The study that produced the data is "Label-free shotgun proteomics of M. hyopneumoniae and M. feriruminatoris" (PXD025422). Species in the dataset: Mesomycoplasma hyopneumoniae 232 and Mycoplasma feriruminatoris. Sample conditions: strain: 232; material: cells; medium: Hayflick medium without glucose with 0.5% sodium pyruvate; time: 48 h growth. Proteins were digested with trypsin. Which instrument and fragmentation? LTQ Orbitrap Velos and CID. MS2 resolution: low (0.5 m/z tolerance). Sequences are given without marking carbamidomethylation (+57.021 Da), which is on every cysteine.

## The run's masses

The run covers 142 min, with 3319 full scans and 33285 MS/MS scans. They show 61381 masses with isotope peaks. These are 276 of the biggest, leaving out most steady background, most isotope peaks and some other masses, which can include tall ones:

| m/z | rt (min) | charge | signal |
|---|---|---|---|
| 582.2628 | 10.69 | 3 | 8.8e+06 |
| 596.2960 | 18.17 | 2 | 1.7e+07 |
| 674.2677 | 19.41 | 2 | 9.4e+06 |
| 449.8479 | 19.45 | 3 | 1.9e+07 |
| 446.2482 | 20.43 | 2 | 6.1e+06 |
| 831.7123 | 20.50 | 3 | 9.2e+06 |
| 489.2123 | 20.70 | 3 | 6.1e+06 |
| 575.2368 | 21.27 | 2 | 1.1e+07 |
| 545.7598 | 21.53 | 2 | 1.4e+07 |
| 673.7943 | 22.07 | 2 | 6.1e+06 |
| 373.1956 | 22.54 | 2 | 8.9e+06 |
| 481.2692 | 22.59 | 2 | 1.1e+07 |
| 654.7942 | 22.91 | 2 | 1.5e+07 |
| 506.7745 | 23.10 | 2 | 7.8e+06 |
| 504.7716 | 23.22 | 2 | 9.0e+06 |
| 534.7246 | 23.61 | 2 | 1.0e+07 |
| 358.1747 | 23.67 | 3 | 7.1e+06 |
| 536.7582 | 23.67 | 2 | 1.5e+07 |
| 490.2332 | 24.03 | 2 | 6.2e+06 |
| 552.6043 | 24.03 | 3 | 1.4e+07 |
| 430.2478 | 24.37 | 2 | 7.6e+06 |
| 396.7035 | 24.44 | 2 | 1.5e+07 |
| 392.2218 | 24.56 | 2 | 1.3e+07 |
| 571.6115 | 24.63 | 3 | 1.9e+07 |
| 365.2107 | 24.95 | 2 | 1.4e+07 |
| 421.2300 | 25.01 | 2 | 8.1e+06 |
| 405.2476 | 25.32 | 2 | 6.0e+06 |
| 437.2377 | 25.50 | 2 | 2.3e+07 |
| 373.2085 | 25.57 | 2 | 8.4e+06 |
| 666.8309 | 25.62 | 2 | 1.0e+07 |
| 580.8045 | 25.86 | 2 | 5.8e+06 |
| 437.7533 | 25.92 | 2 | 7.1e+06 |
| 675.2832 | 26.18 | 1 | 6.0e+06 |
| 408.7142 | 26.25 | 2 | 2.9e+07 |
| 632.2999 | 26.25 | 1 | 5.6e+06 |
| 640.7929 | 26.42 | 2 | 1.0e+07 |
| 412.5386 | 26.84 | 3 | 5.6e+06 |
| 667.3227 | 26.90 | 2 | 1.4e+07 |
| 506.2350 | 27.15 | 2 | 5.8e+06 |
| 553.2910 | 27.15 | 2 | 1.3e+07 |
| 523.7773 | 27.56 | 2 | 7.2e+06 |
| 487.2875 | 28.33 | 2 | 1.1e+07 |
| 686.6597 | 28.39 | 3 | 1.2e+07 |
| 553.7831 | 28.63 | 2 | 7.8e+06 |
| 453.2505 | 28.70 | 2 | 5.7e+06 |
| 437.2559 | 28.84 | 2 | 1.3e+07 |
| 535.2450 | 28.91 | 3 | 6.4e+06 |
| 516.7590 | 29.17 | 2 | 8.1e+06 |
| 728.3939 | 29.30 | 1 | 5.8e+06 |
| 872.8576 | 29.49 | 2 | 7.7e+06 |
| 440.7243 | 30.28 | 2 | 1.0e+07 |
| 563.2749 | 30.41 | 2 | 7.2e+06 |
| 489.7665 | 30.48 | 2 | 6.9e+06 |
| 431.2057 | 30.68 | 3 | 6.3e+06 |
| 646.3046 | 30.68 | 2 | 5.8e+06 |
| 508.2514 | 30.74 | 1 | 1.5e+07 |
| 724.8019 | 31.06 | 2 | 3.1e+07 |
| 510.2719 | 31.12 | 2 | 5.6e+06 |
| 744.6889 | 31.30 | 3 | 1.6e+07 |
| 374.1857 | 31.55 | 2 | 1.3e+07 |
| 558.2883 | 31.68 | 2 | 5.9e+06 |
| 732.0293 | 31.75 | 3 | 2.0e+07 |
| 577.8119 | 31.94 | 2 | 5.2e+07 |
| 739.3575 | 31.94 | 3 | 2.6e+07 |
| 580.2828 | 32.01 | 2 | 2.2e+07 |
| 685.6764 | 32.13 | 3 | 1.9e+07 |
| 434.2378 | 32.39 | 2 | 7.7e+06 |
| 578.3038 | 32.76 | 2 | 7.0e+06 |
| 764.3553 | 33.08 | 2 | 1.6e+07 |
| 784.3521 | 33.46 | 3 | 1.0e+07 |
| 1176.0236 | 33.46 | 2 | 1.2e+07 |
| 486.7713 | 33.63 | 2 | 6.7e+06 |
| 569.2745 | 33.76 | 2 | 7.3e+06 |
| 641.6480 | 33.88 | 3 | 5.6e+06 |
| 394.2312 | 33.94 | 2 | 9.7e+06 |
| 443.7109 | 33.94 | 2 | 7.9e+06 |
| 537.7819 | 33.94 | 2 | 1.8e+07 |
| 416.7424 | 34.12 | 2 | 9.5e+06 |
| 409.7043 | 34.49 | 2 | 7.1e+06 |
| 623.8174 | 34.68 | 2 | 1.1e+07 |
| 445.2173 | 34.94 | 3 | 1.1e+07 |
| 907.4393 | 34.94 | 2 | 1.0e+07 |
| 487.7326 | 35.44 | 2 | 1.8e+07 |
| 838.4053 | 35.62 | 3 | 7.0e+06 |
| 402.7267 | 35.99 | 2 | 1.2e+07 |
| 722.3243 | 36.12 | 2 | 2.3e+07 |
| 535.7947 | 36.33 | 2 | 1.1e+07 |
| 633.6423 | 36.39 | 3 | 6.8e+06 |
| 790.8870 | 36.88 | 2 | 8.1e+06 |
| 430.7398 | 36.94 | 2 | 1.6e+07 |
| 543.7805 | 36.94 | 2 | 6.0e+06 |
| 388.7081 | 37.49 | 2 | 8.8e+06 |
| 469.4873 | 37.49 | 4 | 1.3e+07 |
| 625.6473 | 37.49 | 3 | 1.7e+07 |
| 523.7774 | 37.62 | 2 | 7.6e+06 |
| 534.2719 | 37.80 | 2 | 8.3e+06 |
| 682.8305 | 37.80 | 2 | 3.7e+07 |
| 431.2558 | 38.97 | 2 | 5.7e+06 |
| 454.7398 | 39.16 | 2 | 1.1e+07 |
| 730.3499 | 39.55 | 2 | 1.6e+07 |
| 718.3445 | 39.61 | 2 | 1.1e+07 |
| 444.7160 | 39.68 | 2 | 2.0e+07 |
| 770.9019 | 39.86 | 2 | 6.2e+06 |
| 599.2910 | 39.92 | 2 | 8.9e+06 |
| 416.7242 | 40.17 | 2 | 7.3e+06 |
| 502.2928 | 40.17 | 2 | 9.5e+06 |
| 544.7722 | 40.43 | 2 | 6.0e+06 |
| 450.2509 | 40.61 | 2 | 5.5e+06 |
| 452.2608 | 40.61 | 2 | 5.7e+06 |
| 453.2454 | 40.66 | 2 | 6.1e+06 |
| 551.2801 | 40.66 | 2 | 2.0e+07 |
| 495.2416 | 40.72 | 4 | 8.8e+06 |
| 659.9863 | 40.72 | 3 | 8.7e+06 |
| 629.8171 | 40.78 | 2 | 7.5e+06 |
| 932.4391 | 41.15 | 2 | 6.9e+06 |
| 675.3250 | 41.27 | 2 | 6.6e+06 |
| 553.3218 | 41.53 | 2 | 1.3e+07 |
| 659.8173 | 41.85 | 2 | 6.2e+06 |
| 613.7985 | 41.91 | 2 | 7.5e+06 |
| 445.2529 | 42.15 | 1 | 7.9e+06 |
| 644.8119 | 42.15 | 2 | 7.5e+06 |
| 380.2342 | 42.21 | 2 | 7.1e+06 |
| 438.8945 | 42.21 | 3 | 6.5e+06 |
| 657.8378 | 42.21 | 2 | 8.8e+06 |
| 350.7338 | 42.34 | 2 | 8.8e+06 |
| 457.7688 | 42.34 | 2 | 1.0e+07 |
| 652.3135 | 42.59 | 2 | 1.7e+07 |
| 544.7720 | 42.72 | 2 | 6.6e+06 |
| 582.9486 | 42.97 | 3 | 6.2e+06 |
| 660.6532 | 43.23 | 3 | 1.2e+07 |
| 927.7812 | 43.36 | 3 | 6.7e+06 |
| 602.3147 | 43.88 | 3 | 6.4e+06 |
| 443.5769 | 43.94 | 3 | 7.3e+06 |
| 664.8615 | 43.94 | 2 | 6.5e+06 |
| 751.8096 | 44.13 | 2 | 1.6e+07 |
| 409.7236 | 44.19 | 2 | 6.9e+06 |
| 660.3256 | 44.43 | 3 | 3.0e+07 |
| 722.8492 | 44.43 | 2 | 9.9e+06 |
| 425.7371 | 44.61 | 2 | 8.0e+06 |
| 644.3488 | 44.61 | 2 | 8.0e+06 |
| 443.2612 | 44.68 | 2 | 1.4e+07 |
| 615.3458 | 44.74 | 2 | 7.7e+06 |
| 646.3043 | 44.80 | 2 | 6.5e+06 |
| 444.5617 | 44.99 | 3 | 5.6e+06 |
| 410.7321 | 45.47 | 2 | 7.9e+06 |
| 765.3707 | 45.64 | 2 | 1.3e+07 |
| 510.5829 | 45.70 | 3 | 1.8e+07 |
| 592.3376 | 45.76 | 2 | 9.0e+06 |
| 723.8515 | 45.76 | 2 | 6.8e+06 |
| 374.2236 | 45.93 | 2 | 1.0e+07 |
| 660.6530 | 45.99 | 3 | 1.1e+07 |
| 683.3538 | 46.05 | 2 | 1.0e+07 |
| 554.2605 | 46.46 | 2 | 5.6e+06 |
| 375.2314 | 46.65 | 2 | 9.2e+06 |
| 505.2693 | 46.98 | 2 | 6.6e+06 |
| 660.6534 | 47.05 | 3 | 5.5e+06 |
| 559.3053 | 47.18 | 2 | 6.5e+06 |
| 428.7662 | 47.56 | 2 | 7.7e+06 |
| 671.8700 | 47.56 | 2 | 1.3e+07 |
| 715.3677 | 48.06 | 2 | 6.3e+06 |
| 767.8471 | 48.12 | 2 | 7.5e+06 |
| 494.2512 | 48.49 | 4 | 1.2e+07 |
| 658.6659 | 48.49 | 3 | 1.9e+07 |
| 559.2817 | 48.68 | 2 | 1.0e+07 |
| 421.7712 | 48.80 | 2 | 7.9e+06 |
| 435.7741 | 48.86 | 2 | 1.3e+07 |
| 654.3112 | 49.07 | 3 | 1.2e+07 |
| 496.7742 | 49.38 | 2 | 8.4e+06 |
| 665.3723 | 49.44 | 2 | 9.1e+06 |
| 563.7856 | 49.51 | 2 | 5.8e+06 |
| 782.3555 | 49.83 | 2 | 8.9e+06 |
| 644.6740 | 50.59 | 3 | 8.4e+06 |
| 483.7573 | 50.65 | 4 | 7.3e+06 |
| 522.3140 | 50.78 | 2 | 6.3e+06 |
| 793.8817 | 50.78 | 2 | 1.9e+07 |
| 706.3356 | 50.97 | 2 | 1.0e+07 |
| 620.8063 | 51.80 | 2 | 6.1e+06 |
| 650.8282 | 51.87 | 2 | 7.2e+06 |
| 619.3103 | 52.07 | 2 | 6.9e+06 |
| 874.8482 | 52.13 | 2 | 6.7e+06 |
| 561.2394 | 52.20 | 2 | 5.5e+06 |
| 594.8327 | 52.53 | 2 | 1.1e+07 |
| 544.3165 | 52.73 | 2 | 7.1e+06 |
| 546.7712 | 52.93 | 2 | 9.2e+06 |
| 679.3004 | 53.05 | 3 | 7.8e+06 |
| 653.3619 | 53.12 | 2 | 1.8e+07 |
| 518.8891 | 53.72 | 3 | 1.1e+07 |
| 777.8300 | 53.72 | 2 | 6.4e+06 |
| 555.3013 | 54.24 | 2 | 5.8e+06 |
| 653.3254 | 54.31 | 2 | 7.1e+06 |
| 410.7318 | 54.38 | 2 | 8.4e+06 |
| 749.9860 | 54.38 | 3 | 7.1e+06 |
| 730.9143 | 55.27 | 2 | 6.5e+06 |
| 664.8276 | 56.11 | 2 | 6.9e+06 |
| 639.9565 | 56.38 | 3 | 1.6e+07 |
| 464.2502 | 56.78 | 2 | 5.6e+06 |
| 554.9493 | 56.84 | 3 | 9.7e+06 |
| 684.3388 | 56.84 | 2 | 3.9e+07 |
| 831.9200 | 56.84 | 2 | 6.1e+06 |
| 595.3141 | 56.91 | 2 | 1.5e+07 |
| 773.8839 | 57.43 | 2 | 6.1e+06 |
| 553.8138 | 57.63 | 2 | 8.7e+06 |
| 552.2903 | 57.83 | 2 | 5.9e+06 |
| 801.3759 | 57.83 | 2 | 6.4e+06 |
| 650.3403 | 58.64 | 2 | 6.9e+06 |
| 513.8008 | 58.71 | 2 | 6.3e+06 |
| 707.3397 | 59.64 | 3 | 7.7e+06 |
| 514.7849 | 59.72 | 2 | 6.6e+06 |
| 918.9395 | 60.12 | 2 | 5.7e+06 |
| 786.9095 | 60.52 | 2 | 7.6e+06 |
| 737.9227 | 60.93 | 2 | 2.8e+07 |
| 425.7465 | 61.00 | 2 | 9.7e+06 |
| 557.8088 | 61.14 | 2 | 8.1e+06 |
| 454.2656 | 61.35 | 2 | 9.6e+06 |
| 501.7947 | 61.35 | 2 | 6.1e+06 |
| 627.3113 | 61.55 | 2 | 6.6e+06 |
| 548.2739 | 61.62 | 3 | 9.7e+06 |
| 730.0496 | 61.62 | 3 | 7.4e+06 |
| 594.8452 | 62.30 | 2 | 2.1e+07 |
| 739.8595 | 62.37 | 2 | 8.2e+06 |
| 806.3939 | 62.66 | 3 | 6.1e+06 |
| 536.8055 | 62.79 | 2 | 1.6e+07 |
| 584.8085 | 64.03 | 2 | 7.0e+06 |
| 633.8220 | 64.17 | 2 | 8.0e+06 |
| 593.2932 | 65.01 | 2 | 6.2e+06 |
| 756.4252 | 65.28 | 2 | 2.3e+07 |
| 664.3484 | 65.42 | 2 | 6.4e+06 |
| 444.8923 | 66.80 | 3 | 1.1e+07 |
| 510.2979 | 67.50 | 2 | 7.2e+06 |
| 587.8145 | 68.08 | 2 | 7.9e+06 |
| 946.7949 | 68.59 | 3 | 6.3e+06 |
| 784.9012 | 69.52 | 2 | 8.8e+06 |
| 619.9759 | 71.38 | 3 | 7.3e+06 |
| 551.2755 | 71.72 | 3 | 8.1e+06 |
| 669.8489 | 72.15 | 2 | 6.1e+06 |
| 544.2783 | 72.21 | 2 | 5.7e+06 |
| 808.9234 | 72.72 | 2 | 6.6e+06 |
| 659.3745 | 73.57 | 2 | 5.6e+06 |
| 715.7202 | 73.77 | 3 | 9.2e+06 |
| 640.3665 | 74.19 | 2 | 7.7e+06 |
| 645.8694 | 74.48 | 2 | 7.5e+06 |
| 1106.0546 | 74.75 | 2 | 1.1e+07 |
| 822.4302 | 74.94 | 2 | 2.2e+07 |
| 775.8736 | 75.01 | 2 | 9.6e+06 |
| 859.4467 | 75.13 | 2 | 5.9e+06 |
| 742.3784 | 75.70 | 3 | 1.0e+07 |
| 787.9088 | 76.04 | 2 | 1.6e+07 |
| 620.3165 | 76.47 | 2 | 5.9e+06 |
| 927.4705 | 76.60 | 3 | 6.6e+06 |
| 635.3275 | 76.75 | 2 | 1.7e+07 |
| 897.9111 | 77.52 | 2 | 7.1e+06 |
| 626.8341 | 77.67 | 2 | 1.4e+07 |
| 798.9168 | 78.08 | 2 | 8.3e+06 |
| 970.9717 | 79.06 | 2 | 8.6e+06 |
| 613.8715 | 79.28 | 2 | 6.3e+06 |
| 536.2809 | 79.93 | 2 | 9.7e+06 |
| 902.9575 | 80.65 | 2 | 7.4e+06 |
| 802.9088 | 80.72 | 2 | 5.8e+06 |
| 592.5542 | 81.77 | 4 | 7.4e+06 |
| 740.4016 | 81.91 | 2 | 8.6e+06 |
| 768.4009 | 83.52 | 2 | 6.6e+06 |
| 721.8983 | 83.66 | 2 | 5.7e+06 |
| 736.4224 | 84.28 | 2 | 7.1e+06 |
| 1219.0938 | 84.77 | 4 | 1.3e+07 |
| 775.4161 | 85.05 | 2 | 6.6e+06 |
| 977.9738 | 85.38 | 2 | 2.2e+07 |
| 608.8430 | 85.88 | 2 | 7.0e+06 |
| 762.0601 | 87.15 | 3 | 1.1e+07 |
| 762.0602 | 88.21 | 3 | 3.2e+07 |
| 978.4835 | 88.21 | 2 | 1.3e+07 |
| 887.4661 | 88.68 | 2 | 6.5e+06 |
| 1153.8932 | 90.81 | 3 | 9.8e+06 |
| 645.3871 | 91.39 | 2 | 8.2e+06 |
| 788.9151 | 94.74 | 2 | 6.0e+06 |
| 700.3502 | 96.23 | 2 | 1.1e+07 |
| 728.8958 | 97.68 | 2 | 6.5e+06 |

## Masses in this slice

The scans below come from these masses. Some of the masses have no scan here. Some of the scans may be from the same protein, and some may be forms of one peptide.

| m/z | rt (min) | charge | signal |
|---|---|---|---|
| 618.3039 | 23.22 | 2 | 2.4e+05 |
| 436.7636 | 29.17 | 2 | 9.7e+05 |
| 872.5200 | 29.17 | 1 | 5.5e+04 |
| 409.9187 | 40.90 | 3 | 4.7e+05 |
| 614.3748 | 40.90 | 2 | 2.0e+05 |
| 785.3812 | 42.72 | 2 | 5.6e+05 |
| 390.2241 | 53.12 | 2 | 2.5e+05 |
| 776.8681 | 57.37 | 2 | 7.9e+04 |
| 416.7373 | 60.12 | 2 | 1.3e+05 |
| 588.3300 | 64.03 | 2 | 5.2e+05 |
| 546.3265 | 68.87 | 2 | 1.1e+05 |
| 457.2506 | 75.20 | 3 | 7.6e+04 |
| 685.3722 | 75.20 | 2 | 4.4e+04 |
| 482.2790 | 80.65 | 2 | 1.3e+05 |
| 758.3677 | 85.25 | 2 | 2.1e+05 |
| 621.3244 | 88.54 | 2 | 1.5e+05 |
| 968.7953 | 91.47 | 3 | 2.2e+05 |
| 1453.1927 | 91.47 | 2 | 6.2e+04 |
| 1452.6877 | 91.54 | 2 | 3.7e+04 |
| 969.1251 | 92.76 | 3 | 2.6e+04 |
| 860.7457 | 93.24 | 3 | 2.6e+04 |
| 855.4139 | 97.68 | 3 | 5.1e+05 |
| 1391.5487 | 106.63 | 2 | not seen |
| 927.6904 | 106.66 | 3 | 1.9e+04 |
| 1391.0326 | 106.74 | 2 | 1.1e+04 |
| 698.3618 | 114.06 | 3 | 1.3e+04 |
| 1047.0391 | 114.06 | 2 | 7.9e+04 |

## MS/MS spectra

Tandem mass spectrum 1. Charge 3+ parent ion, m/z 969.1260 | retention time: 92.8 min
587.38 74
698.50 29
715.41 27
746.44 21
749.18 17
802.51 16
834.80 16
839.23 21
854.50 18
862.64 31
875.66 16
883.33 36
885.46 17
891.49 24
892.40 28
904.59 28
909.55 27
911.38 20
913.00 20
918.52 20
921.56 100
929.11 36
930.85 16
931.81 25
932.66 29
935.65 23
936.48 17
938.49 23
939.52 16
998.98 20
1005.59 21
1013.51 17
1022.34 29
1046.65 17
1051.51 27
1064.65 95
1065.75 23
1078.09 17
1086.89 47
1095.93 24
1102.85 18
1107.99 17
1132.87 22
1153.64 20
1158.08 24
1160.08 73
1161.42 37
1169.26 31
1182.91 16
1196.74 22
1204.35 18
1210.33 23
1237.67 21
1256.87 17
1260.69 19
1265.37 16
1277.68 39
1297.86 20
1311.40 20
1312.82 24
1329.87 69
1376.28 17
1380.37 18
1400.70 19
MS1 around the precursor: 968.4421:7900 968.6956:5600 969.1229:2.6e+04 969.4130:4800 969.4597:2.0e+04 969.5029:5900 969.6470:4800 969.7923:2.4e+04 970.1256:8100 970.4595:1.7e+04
Best match: VMNNTN[Deamidated]AYLTNYEVNVDSFQPLETK - doubtful, 30% or VMNN[Deamidated]TNAYLTNYEVNVDSFQPLETK - doubtful, 30% or VMN[Deamidated]NTNAYLTNYEVNVDSFQPLETK - doubtful, 30%
Ions assigned for the leading candidate:
587.38,y5
715.41,y6
862.64,y7
1064.65,y9
1277.68,y11
998.98,y17(2+)
746.44,b7
909.55,b8
1237.67,b11
1400.70,b12
921.56,b16(2+)
1160.08,b20(2+)
1265.37,b22(2+)
1329.87,b23(2+)
1380.37,b24(2+)
1260.69,y11-NH3
892.40,b8-NH3 or y15(2+)
1022.34,b9 or b18(2+)
1065.75,y9 13C

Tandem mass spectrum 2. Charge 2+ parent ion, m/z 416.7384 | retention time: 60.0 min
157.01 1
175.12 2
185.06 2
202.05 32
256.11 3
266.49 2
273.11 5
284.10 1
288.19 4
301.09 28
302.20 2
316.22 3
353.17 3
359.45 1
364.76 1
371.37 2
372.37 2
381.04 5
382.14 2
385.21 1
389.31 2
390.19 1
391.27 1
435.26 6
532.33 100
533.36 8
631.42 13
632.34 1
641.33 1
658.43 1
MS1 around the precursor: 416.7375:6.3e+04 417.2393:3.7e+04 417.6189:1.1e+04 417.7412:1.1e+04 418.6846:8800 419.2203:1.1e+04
Best match: SNVPFLR - confident, 99%
Ions assigned:
175.12,y1
288.19,y2
435.26,y3
532.33,y4
631.42,y5
316.22,y5(2+)
202.05,b2
301.09,b3
381.04,b4-NH3
273.11,a3
533.36,y4 13C
632.34,y5 13C

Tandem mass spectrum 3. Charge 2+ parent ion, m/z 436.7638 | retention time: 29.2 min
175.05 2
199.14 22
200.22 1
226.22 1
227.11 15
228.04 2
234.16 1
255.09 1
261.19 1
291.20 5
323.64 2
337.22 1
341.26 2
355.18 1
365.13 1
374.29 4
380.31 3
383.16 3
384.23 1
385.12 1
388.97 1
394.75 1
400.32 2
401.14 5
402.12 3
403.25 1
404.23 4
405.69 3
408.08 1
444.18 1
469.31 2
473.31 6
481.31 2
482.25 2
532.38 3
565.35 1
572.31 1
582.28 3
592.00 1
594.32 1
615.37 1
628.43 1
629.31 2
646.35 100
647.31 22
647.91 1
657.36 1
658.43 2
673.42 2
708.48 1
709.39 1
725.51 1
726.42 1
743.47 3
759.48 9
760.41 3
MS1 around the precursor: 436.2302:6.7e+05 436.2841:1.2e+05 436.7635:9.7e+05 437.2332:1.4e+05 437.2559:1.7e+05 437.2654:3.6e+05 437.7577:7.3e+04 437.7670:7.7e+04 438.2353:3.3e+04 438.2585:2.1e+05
Best match: IINQIGSK - confident, 99%
Ions assigned:
291.20,y3
404.23,y4
532.38,y5
646.35,y6
759.48,y7
380.31,y7(2+)
227.11,b2
469.31,b4
582.28,b5
629.31,y6-NH3
199.14,a2
647.31,y6 13C
760.41,y7 13C

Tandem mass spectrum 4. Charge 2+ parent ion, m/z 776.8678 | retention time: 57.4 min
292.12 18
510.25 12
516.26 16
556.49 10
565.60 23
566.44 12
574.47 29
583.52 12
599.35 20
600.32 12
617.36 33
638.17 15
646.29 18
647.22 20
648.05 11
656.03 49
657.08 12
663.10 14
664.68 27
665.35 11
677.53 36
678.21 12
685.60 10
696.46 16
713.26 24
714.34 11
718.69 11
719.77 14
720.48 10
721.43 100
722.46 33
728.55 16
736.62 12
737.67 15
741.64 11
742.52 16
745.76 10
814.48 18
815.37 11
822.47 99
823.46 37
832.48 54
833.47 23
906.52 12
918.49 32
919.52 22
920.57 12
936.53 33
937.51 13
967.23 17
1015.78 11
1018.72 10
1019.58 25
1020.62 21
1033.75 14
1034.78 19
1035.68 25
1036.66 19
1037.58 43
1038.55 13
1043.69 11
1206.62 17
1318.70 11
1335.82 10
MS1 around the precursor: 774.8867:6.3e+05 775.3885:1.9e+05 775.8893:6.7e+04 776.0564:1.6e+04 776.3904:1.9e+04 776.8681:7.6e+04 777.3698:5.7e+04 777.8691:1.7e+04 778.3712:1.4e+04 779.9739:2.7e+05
Best match: [Gln->pyro-Glu]-QIYQTNTPNYEAK - confident, 99%
Ions assigned:
510.25,y4
721.43,y6
822.47,y7
936.53,y8
1037.58,y9
583.52,y10(2+)
516.26,b4
617.36,b5
832.48,b7
1043.69,b9
1206.62,b10
1019.58,y9-H2O
656.03,y11-H2O(2+)
599.35,b5-H2O
814.48,b7-H2O
1318.70,b11-NH3
722.46,y6 13C
815.37,b7-H2O 13C
823.46,y7 13C
833.47,b7 13C
937.51,y8 13C
1038.55,y9 13C

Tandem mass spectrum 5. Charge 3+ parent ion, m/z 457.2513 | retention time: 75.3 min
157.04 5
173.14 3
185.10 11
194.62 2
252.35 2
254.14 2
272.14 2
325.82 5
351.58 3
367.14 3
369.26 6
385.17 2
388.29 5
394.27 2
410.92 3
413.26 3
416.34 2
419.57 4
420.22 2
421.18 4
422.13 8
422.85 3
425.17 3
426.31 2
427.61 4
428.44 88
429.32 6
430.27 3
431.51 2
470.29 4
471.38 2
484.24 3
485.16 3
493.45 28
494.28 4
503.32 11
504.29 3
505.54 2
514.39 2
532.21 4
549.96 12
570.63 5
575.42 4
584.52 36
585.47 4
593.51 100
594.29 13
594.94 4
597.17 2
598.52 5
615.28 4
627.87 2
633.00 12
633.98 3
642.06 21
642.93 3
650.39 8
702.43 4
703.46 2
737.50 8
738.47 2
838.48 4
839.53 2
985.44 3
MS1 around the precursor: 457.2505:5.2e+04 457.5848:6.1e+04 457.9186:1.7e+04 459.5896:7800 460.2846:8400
Best match: SPSLFTSFDIKK - confident, 99%
Ions assigned:
388.29,y3
503.32,y4
650.39,y5
737.50,y6
369.26,y6(2+)
838.48,y7
985.44,y8
493.45,y8(2+)
549.96,y9(2+)
593.51,y10(2+)
642.06,y11(2+)
428.44,y11(3+)
185.10,b2
272.14,b3
385.17,b4
532.21,b5
584.52,y10-H2O(2+)
633.00,y11-H2O(2+)
254.14,b3-H2O
615.28,b6-H2O
738.47,y6 13C
839.53,y7 13C

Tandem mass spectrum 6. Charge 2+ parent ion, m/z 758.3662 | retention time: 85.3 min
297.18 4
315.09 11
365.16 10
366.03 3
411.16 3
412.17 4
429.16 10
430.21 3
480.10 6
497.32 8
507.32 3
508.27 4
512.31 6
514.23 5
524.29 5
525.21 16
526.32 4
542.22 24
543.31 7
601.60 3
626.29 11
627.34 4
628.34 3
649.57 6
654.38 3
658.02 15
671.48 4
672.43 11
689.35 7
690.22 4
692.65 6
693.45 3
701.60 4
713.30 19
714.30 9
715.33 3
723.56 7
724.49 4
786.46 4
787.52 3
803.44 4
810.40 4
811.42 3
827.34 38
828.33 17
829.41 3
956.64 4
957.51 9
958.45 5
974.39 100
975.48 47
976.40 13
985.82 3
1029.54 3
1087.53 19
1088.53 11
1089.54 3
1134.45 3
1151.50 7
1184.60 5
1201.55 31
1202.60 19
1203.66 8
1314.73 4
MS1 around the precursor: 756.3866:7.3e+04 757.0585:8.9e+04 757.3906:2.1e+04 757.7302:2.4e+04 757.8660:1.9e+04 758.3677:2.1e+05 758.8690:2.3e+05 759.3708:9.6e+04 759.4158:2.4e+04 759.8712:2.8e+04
Best match: NSLNIFNSNFSMK - confident, 99%
Ions assigned:
365.16,y3
512.31,y4
626.29,y5
713.30,y6
827.34,y7
974.39,y8
1087.53,y9
1201.55,y10
1314.73,y11
658.02,y11(2+)
315.09,b3
429.16,b4
542.22,b5
689.35,b6
803.44,b7
1151.50,b10
810.40,y7-NH3
1184.60,y10-NH3
297.18,b3-H2O
411.16,b4-H2O
412.17,b4-NH3
524.29,b5-H2O
525.21,b5-NH3
672.43,b6-NH3
1134.45,b10-NH3
514.23,a5
366.03,y3 13C
430.21,b4 13C
526.32,b5-NH3 13C
543.31,b5 13C
627.34,y5 13C
690.22,b6 13C
714.30,y6 13C
828.33,y7 13C
975.48,y8 13C
1088.53,y9 13C
1202.60,y10 13C

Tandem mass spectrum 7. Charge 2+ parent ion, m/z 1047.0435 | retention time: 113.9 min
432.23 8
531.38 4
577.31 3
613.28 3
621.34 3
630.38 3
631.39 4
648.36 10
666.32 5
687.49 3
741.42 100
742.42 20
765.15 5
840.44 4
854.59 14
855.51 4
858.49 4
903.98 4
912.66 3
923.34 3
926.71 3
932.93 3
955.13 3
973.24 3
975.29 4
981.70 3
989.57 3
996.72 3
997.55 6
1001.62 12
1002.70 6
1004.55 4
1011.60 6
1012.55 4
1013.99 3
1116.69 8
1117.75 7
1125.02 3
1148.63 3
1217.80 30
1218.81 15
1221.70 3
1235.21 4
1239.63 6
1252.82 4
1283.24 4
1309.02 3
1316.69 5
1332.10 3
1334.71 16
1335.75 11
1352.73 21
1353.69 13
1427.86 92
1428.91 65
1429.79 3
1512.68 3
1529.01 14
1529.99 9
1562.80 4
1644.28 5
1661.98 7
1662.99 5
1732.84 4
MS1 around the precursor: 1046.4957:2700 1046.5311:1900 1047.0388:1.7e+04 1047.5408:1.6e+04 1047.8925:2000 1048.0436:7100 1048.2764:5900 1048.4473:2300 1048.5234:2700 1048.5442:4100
Best match: YSQDATPITDFIPIVAWR - confident, 99%
Ions assigned:
432.23,y3
531.38,y4
741.42,y6
854.59,y7
1001.62,y8
1116.69,y9
1217.80,y10
1427.86,y12
1529.01,y13
765.15,y13(2+)
666.32,b6
1239.63,b11
1352.73,b12
1562.80,b14
1661.98,b15
1732.84,b16
648.36,b6-H2O
858.49,b8-H2O
1221.70,b11-H2O
1334.71,b12-H2O
742.42,y6 13C
855.51,y7 13C
1002.70,y8 13C
1117.75,y9 13C
1218.81,y10 13C
1335.75,b12-H2O 13C
1353.69,b12 13C
1428.91,y12 13C
1529.99,y13 13C
1662.99,b15 13C

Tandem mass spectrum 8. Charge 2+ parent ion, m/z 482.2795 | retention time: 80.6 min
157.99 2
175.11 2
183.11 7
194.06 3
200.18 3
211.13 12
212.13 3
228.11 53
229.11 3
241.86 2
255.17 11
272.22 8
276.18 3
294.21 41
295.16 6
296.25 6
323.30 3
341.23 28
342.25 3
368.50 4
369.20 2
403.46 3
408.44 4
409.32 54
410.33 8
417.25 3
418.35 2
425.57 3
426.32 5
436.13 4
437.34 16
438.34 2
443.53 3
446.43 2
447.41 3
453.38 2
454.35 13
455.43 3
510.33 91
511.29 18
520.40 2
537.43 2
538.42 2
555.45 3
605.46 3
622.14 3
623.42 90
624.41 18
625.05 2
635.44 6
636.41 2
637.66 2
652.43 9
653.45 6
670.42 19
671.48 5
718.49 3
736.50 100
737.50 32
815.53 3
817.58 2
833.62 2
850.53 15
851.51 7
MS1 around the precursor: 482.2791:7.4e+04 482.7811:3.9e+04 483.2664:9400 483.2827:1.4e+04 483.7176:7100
Best match: LNLLTDFK - confident, 99%
Ions assigned:
294.21,y2
409.32,y3
510.33,y4
623.42,y5
736.50,y6
850.53,y7
228.11,b2
341.23,b3
454.35,b4
555.45,b5
670.42,b6
817.58,b7
276.18,y2-H2O
605.46,y5-H2O
718.49,y6-H2O
211.13,b2-NH3
323.30,b3-H2O
437.34,b4-NH3
537.43,b5-H2O
538.42,b5-NH3
652.43,b6-H2O
200.18,a2
410.33,y3 13C
438.34,b4-NH3 13C
455.43,b4 13C
511.29,y4 13C
624.41,y5 13C
671.48,b6 13C
737.50,y6 13C
851.51,y7 13C

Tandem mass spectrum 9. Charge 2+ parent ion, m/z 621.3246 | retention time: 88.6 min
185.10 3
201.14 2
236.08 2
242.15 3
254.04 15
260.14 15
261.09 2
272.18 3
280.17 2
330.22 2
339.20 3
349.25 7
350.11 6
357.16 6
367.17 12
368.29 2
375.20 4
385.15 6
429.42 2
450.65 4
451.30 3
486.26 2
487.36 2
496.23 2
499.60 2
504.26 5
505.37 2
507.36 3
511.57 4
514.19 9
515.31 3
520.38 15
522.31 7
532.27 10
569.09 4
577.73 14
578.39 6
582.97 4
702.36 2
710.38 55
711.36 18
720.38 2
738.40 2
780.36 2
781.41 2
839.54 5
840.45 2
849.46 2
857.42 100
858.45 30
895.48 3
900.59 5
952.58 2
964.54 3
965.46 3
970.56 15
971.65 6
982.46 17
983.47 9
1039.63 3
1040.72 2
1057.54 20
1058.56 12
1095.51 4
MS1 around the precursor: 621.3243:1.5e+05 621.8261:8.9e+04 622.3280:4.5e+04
Compared with scan 5, this peptide measures about 128.10 Da lighter. Recurring here: that scan's b2, b3, b4 and b5. Shifted by that mass: that scan's y3 to 260.14 (y2 here), y4 to 375.20 (y3 here), y5 to 522.31 (y4 here), y7 to 710.38 (y6 here), y8 to 857.42 (y7 here).
Best match: SPSLFTSFDIK - confident, 99%
Ions assigned:
260.14,y2
375.20,y3
522.31,y4
710.38,y6
857.42,y7
970.56,y8
1057.54,y9
577.73,y10(2+)
185.10,b2
272.18,b3
385.15,b4
532.27,b5
720.38,b7
982.46,b9
1095.51,b10
242.15,y2-H2O
952.58,y8-H2O
1039.63,y9-H2O
520.38,y9-H2O(2+)
254.04,b3-H2O
367.17,b4-H2O
514.19,b5-H2O
702.36,b7-H2O
849.46,b8-H2O
964.54,b9-H2O
368.29,b4-H2O 13C
515.31,b5-H2O 13C
711.36,y6 13C
858.45,y7 13C
971.65,y8 13C
983.47,b9 13C
1040.72,y9-H2O 13C
1058.56,y9 13C

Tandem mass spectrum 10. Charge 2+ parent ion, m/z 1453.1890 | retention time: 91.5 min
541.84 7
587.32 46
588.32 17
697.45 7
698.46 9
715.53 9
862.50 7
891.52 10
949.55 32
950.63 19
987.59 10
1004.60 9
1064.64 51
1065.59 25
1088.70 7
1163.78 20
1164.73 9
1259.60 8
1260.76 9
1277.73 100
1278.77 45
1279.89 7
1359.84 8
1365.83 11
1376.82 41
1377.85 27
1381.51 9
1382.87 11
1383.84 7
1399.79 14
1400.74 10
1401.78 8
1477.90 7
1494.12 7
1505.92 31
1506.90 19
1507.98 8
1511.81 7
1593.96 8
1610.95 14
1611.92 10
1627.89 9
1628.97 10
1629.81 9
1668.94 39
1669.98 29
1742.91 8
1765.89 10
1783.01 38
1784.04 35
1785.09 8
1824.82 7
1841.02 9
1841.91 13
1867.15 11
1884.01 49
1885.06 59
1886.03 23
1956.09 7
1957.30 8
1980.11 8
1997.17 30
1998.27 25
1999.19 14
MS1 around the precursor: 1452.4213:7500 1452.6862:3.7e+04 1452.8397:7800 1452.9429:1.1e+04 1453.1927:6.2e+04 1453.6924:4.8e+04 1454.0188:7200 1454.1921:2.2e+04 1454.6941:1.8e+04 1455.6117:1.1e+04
Best match: VMNNTN[Deamidated]AYLTNYEVNVDSFQPLETK - doubtful, 30% or VMNN[Deamidated]TNAYLTNYEVNVDSFQPLETK - doubtful, 20% or VMN[Deamidated]NTNAYLTNYEVNVDSFQPLETK - doubtful, 20% or VMNNTNAYLTN[Deamidated]YEVNVDSFQPLETK - doubtful, 15%
Ions assigned for the leading candidate:
587.32,y5
715.53,y6
862.50,y7
949.55,y8
1064.64,y9
1163.78,y10
1277.73,y11
1376.82,y12
1505.92,y13
1668.94,y14
1783.01,y15
1884.01,y16
1997.17,y17
1400.74,b12
1742.91,b15
1841.91,b16
697.45,y6-H2O
698.46,y6-NH3
1260.76,y11-NH3
1359.84,y12-NH3
1765.89,y15-NH3
1980.11,y17-NH3
891.52,b8-H2O
1004.60,b9-H2O
1511.81,b13-H2O
1824.82,b16-NH3
588.32,y5 13C
950.63,y8 13C
1065.59,y9 13C
1164.73,y10 13C
1278.77,y11 13C
1377.85,y12 13C
1401.78,b12 13C
1506.90,y13 13C
1669.98,y14 13C
1784.04,y15 13C
1885.06,y16 13C
1998.27,y17 13C

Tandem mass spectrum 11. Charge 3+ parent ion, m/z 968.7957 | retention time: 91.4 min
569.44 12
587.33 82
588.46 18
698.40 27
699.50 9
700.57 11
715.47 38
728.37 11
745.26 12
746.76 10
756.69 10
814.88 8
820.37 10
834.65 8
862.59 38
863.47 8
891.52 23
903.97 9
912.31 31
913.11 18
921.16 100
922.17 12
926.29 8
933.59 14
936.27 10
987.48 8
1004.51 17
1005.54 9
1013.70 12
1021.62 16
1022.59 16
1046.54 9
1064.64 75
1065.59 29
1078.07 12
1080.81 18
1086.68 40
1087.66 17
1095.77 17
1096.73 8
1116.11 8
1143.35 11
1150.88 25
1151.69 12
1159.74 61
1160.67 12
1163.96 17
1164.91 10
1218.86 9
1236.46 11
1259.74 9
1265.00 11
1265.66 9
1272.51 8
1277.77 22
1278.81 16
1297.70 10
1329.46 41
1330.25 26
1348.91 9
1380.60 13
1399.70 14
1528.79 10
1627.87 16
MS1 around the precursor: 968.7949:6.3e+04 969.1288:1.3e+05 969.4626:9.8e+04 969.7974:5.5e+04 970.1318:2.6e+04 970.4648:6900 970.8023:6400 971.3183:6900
Best match: VMNNTNAYLTNYEVNVDSFQPLETK - confident, 99%
Ions assigned:
587.33,y5
715.47,y6
862.59,y7
1064.64,y9
1277.77,y11
1080.81,y18(2+)
1116.11,y19(2+)
1021.62,b9
1399.70,b12
700.57,b12(2+)
1528.79,b13
1627.87,b14
921.16,b16(2+)
1095.77,b19(2+)
1159.74,b20(2+)
1265.00,b22(2+)
1329.46,b23(2+)
569.44,y5-H2O
1259.74,y11-H2O
728.37,b7-NH3
891.52,b8-NH3
912.31,b16-H2O(2+)
1086.68,b19-H2O(2+)
1150.88,b20-H2O(2+)
588.46,y5 13C
863.47,y7 13C
1065.59,y9 13C
1278.81,y11 13C

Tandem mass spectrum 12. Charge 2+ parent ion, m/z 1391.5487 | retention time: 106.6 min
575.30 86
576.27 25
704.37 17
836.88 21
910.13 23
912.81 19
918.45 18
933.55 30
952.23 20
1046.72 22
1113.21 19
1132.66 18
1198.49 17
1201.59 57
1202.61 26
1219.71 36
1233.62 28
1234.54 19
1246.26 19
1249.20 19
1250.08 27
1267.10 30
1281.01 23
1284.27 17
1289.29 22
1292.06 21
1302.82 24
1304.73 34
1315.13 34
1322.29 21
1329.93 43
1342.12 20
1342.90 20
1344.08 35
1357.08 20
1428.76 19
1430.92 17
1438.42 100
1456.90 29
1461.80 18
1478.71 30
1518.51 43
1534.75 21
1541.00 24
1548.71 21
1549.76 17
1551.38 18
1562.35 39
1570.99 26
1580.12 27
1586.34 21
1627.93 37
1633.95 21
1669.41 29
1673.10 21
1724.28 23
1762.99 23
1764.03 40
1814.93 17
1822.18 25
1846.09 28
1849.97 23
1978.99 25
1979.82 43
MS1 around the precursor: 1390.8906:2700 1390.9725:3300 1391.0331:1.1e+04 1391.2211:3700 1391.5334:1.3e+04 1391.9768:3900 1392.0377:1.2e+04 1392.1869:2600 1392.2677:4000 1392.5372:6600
Best match: NNSQDDEDPFADWDLSDIEPDNDD with an M+1 precursor - tentative, 45%
Ions assigned:
575.30,y5
704.37,y6
1132.66,y10
1548.71,y13
1978.99,y17
918.45,b8
1233.62,b11
1534.75,b13
576.27,y5 13C
1234.54,b11 13C
1549.76,y13 13C

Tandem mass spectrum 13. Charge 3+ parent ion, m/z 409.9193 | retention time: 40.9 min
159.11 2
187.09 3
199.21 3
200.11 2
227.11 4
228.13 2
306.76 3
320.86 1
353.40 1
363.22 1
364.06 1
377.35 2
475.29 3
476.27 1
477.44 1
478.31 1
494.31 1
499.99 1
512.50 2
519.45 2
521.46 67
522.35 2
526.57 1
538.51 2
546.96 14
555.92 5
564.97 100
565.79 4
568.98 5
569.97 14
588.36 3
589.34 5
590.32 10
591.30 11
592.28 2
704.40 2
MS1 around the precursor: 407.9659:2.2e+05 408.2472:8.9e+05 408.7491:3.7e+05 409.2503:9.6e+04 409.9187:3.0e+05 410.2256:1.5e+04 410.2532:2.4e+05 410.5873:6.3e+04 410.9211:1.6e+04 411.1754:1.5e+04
Best match: VSSRPILLNTK - confident, 99%
Ions assigned:
475.29,y4
588.36,y5
521.46,y9(2+)
564.97,y10(2+)
187.09,b2
377.35,b7(2+)
555.92,y10-H2O(2+)

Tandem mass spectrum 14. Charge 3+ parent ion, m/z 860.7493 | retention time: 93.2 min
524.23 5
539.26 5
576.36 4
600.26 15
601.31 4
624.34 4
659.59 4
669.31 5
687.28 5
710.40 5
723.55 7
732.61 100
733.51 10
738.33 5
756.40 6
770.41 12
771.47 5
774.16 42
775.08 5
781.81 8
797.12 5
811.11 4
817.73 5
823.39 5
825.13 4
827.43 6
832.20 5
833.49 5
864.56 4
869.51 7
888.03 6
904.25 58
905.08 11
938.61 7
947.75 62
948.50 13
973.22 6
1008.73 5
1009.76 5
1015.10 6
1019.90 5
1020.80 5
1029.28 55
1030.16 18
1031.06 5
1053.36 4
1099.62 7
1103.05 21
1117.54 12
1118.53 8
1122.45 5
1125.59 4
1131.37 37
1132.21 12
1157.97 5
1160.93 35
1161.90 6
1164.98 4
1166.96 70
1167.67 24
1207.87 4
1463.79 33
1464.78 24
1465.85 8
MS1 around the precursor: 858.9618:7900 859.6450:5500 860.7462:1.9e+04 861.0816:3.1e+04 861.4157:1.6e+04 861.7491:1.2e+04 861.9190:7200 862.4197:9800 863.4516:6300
Best match: TM[Oxidation]AGFYSPFVPGWDTHGLPIENK - confident, 99%
Ions assigned:
600.26,y5
770.41,y7
1463.79,y13
732.61,y13(2+)
781.81,y14(2+)
904.25,y16(2+)
947.75,y17(2+)
1029.28,y18(2+)
1131.37,y20(2+)
1166.96,y21(2+)
524.23,b5
687.28,b6
774.16,b7
1117.54,b10
1160.93,b21(2+)
669.31,b6-H2O
601.31,y5 13C
771.47,y7 13C
775.08,b7 13C
1118.53,b10 13C
1464.78,y13 13C

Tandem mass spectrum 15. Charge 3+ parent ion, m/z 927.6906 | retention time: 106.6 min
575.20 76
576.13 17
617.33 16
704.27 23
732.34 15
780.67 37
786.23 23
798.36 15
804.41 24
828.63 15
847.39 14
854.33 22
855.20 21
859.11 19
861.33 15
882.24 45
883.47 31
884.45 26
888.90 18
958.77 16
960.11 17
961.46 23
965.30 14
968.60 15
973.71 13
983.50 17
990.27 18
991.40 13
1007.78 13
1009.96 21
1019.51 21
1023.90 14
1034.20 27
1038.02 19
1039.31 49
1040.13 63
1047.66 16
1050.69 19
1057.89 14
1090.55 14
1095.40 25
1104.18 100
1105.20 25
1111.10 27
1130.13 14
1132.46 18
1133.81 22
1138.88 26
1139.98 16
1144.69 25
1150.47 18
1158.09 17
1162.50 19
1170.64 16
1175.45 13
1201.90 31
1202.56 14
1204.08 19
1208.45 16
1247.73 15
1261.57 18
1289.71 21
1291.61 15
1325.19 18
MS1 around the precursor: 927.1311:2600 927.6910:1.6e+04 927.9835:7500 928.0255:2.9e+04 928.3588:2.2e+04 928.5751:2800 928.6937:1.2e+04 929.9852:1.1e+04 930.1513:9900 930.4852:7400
Best match: NNSQDDEDPFADWDLSDIEPDNDD - fairly confident, 90%
Ions assigned:
575.20,y5
704.27,y6
1019.51,y9
1132.46,y10
1162.50,b10
882.24,b15(2+)
1039.31,b18(2+)
1104.18,b19(2+)
786.23,b7-NH3
576.13,y5 13C

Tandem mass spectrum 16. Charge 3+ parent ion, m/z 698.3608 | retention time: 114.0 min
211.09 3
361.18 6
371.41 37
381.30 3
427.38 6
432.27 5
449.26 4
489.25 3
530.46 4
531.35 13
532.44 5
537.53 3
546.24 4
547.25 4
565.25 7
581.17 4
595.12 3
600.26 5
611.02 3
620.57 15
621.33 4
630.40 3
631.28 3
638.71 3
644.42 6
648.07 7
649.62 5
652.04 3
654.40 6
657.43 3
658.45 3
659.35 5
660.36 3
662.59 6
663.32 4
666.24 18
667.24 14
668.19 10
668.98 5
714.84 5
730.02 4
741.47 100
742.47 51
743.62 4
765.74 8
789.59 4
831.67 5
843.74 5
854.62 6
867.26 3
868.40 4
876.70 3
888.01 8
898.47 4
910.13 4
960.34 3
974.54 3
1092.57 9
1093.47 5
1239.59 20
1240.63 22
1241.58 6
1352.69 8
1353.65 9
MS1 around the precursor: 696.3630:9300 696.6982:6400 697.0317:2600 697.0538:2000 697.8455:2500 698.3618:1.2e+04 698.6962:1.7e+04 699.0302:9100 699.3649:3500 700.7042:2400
Same neutral mass as scan 7, at another charge and at about the same time. Shared peaks include that scan's b11, b12, y3, y4, y6 and y7.
Best match: YSQDATPITDFIPIVAWR - confident, 99%
Ions assigned:
432.27,y3
531.35,y4
644.42,y5
741.47,y6
371.41,y6(2+)
854.62,y7
565.25,b5
489.25,b9(2+)
1092.57,b10
1239.59,b11
620.57,b11(2+)
1352.69,b12
666.24,b6 or y11(2+)
532.44,y4 13C
742.47,y6 13C
1093.47,b10 13C

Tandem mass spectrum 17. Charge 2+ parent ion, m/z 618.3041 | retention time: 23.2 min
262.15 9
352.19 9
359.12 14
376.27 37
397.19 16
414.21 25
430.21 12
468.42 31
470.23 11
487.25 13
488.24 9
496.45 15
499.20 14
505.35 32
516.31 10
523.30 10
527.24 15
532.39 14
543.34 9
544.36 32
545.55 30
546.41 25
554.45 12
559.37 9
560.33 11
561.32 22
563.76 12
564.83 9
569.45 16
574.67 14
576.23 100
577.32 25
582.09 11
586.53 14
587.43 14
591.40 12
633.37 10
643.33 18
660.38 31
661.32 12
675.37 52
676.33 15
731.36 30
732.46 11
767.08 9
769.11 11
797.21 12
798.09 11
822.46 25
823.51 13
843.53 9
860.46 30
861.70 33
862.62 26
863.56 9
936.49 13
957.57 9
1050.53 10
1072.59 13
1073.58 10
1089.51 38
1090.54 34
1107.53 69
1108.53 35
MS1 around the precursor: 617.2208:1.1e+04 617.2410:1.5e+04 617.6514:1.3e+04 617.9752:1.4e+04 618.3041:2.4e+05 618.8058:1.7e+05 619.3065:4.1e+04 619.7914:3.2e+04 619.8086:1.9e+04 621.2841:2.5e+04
Best match: KGNNFVAENDK - confident, 99%
Ions assigned:
262.15,y2
376.27,y3
505.35,y4
576.23,y5
675.37,y6
822.46,y7
936.49,y8
1050.53,y9
1107.53,y10
554.45,y10(2+)
414.21,b4
561.32,b5
660.38,b6
731.36,b7
860.46,b8
1089.51,b10
487.25,y4-H2O
397.19,b4-NH3
543.34,b5-H2O
643.33,b6-NH3
843.53,b8-NH3
957.57,b9-NH3
1072.59,b10-NH3
577.32,y5 13C
661.32,b6 13C
676.33,y6 13C
732.46,b7 13C
823.51,y7 13C
1073.58,b10-NH3 13C
1108.53,y10 13C

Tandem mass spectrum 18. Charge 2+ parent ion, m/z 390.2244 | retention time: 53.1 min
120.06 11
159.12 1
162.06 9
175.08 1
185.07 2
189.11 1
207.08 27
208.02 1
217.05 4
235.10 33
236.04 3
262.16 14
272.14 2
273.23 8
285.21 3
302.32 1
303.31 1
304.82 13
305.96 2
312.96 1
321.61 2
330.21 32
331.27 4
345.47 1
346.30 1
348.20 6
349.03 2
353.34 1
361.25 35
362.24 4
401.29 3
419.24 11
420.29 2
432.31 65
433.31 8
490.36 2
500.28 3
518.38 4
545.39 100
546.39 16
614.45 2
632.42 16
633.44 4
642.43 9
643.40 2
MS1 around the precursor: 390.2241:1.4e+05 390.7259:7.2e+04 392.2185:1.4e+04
Best match: FSLAVSR - confident, 99%
Ions assigned:
262.16,y2
361.25,y3
432.31,y4
545.39,y5
273.23,y5(2+)
632.42,y6
235.10,b2
348.20,b3
419.24,b4
518.38,b5
614.45,y6-H2O
217.05,b2-H2O
330.21,b3-H2O
401.29,b4-H2O
500.28,b5-H2O
207.08,a2
362.24,y3 13C
420.29,b4 13C
433.31,y4 13C
546.39,y5 13C
633.44,y6 13C

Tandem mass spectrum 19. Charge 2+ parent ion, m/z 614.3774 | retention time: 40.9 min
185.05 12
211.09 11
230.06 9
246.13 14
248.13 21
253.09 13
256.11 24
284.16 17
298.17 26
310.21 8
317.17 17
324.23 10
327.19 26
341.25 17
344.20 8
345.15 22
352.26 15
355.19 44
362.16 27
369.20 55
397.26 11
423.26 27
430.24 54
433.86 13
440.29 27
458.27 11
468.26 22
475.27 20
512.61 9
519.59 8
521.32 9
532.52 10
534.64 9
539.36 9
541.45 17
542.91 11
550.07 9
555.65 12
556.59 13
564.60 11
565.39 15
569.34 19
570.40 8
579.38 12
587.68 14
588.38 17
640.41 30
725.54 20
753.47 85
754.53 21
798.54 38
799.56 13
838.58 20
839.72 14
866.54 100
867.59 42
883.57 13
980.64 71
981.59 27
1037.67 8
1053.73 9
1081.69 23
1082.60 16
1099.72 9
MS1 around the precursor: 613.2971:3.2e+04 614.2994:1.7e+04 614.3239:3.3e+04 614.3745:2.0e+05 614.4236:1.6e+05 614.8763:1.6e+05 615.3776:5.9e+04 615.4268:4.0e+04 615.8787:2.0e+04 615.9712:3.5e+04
Same neutral mass as scan 13, at another charge and at about the same time. Recurring here: scan 13's y4, y5 and y9(2+).
Best match: VSSRPILLNTK - confident, 99%
Ions assigned:
248.13,y2
362.16,y3
475.27,y4
588.38,y5
798.54,y7
521.32,y9(2+)
430.24,b4
640.41,b6
753.47,b7
866.54,b8
980.64,b9
1081.69,b10
344.20,y3-H2O
345.15,y3-NH3
458.27,y4-NH3
256.11,b3-H2O
246.13,a3
838.58,a8
754.53,b7 13C
799.56,y7 13C
867.59,b8 13C
981.59,b9 13C
1082.60,b10 13C

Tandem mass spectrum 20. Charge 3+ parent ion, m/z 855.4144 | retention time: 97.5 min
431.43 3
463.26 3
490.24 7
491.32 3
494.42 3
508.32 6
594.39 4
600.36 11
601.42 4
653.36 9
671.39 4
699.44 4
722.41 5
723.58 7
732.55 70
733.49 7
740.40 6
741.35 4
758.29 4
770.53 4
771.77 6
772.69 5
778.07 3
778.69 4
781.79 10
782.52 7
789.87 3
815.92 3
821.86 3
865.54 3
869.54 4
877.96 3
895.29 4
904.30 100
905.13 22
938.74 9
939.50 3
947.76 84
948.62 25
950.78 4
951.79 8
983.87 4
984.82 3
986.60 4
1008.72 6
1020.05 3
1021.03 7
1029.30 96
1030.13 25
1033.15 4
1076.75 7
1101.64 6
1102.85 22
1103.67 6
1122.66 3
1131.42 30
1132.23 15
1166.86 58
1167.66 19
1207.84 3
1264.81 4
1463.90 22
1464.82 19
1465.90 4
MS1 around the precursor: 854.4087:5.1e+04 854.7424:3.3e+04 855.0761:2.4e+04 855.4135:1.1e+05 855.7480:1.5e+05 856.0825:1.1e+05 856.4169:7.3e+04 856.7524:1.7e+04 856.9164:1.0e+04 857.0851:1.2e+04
Against scan 14, the neutral mass is about 16.00 Da lighter. Recurring here: scan 14's y13, y13(2+), y14(2+), y16(2+), y17(2+), y18(2+), y20(2+) and y21(2+). Shifted by that mass: that scan's b5 to 508.32, b6 to 671.39, b7 to 758.29, b10 to 1101.64.
Best match: TMAGFYSPFVPGWDTHGLPIENK - confident, 99%
Ions assigned:
600.36,y5
770.53,y7
1008.72,y9
1463.90,y13
732.55,y13(2+)
781.79,y14(2+)
904.30,y16(2+)
947.76,y17(2+)
1029.30,y18(2+)
1102.85,y19(2+)
1131.42,y20(2+)
1166.86,y21(2+)
508.32,b5
671.39,b6
758.29,b7
1101.64,b10
938.74,y17-H2O(2+)
490.24,b5-H2O
653.36,b6-H2O
740.40,b7-H2O
601.42,y5 13C
741.35,b7-H2O 13C
1464.82,y13 13C

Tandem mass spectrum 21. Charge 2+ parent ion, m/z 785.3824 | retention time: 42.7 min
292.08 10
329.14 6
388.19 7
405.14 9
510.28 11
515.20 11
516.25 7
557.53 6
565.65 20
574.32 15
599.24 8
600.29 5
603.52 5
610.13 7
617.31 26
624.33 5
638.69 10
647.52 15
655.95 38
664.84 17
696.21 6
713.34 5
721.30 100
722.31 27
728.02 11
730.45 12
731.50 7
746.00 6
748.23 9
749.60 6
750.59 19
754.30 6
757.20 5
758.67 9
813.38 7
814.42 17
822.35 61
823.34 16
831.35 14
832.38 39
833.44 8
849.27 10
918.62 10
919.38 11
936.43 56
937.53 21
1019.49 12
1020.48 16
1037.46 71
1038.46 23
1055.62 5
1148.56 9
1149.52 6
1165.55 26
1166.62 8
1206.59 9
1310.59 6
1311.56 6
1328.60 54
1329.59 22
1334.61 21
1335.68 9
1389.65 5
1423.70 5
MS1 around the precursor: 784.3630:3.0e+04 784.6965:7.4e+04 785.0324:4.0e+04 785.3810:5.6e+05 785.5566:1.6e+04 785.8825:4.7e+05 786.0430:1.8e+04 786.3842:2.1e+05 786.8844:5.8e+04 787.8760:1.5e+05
Compared with scan 4, this peptide measures about 17.03 Da heavier. Shared peaks include scan 4's y4, y6, y7, y8 and y9. Moved by the same mass: scan 4's b7 to 849.27.
Best match: QIYQTNTPNYEAK - confident, 99%
Ions assigned:
510.28,y4
624.33,y5
721.30,y6
822.35,y7
936.43,y8
1037.46,y9
1165.55,y10
1328.60,y11
664.84,y11(2+)
405.14,b3
748.23,b6
849.27,b7
329.14,y3-H2O
919.38,y8-NH3
1019.49,y9-H2O
1020.48,y9-NH3
1148.56,y10-NH3
574.32,y10-H2O(2+)
1310.59,y11-H2O
655.95,y11-H2O(2+)
388.19,b3-NH3
515.20,b4-H2O
617.31,b5-NH3
831.35,b7-H2O
832.38,b7-NH3
1206.59,b10-NH3
1334.61,b11-H2O
722.31,y6 13C
823.34,y7 13C
833.44,b7-NH3 13C
937.53,y8 13C
1038.46,y9 13C
1149.52,y10-NH3 13C
1166.62,y10 13C
1329.59,y11 13C
1335.68,b11-H2O 13C

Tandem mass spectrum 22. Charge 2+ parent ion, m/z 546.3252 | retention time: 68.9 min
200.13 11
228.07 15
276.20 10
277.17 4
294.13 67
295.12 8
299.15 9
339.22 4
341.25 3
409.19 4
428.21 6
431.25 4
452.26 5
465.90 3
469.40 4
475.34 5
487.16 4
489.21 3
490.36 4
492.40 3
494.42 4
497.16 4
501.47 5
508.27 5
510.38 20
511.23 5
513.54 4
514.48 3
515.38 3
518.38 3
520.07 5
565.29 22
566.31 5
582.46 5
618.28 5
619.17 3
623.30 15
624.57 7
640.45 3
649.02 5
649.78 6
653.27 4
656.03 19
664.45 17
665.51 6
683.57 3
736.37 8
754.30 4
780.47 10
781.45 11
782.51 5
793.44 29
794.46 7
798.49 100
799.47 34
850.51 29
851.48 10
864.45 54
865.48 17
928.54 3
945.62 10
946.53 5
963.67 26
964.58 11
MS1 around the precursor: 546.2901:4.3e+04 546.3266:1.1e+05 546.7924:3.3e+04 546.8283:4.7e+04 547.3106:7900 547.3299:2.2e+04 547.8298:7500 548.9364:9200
Compared with scan 8, the neutral mass is about 128.09 Da heavier. Shared peaks include scan 8's y2, y3, y4, y5, y6 and y7. Shifted by that mass: scan 8's b3 to 469.40 (b4 here), b4 to 582.46 (b5 here), b5 to 683.57 (b6 here), b6 to 798.49 (b7 here), b7 to 945.62 (b8 here).
Best match: KLNLLTDFK - confident, 99%
Ions assigned:
294.13,y2
409.19,y3
510.38,y4
623.30,y5
736.37,y6
850.51,y7
963.67,y8
469.40,b4
582.46,b5
683.57,b6
798.49,b7
945.62,b8
276.20,y2-H2O
492.40,y4-H2O
339.22,b3-NH3
452.26,b4-NH3
565.29,b5-NH3
780.47,b7-H2O
781.45,b7-NH3
928.54,b8-NH3
511.23,y4 13C
566.31,b5-NH3 13C
782.51,b7-NH3 13C
799.47,b7 13C
851.48,y7 13C
964.58,y8 13C

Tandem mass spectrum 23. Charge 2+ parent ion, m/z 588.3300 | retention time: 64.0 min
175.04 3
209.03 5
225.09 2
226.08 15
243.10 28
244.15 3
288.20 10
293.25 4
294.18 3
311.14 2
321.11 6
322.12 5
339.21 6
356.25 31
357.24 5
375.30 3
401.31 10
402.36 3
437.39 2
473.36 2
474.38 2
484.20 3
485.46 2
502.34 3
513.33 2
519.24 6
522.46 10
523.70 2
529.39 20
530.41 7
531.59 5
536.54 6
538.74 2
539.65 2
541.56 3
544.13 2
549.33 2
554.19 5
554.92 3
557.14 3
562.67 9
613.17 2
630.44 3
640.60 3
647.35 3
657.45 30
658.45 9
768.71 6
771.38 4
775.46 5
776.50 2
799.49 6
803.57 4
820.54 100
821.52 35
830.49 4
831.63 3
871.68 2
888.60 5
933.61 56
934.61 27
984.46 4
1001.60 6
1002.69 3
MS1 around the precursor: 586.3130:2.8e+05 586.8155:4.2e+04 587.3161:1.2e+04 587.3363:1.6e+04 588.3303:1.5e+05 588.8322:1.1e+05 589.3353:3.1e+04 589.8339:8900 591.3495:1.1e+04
Best match: NQIYQQILR - confident, 99%
Ions assigned:
288.20,y2
401.31,y3
529.39,y4
657.45,y5
820.54,y6
933.61,y7
243.10,b2
356.25,b3
519.24,b4
647.35,b5
775.46,b6
888.60,b7
1001.60,b8
803.57,y6-NH3
225.09,b2-H2O
226.08,b2-NH3
339.21,b3-NH3
502.34,b4-NH3
984.46,b8-NH3
357.24,b3 13C
402.36,y3 13C
530.41,y4 13C
658.45,y5 13C
776.50,b6 13C
821.52,y6 13C
934.61,y7 13C
1002.69,b8 13C

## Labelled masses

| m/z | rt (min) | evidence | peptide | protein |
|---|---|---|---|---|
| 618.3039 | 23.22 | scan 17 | KGNNFVAENDK | ileS |
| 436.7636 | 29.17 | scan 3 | IINQIGSK | ileS |
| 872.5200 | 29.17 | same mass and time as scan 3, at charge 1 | IINQIGSK | ileS |
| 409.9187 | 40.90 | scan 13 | VSSRPILLNTK | mhp306 |
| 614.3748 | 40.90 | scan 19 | VSSRPILLNTK | mhp306 |
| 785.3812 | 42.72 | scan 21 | QIYQTNTPNYEAK | ileS |
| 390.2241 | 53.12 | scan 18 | FSLAVSR | mhp306 |
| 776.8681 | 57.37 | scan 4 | [Gln->pyro-Glu]-QIYQTNTPNYEAK | ileS |
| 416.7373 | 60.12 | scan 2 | SNVPFLR | mhp306 |
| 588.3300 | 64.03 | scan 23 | NQIYQQILR | ileS |
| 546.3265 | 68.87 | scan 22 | KLNLLTDFK | ileS |
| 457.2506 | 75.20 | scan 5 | SPSLFTSFDIKK | ileS |
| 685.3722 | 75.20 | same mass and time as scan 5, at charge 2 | SPSLFTSFDIKK | ileS |
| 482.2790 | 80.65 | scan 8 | LNLLTDFK | ileS |
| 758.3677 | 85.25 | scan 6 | NSLNIFNSNFSMK | ileS |
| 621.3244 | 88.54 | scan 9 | SPSLFTSFDIK | ileS |
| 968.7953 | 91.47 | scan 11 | VMNNTNAYLTNYEVNVDSFQPLETK | mhp306 |
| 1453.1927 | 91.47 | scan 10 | VMNNTN[Deamidated]AYLTNYEVNVDSFQPLETK (uncertain) | mhp306 |
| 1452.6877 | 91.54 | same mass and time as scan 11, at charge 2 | VMNNTNAYLTNYEVNVDSFQPLETK | mhp306 |
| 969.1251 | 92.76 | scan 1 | VMNNTN[Deamidated]AYLTNYEVNVDSFQPLETK (site uncertain) | mhp306 |
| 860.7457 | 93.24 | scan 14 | TM[Oxidation]AGFYSPFVPGWDTHGLPIENK | ileS |
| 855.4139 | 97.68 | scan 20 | TMAGFYSPFVPGWDTHGLPIENK | ileS |
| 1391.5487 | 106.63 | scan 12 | NNSQDDEDPFADWDLSDIEPDNDD with an M+1 precursor (only a guess) | mhp306, if the peptide is right |
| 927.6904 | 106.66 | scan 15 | NNSQDDEDPFADWDLSDIEPDNDD | mhp306 |
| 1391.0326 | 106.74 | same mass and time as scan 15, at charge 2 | NNSQDDEDPFADWDLSDIEPDNDD | mhp306 |
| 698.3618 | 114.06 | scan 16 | YSQDATPITDFIPIVAWR | mhp306 |
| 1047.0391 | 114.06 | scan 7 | YSQDATPITDFIPIVAWR | mhp306 |

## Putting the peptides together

- Scans 1, 2, 7, 10, 11, 13, 15, 16, 18 and 19: 6 peptides of Single-stranded DNA-binding protein (mhp306, Q600Z7, Mesomycoplasma hyopneumoniae). These scans cover residues 10-34, 37-54, 81-105 and 163-186 of its 186 residues. Scan 12 may belong here too.
- Scans 3, 4, 5, 6, 8, 9, 14, 17, 20, 21, 22 and 23: 10 peptides of Isoleucine--tRNA ligase (ileS, Q602B7, Mesomycoplasma hyopneumoniae). These scans cover residues 8-20, 37-45, 85-115, 141-162 and 205-226 of its 886 residues.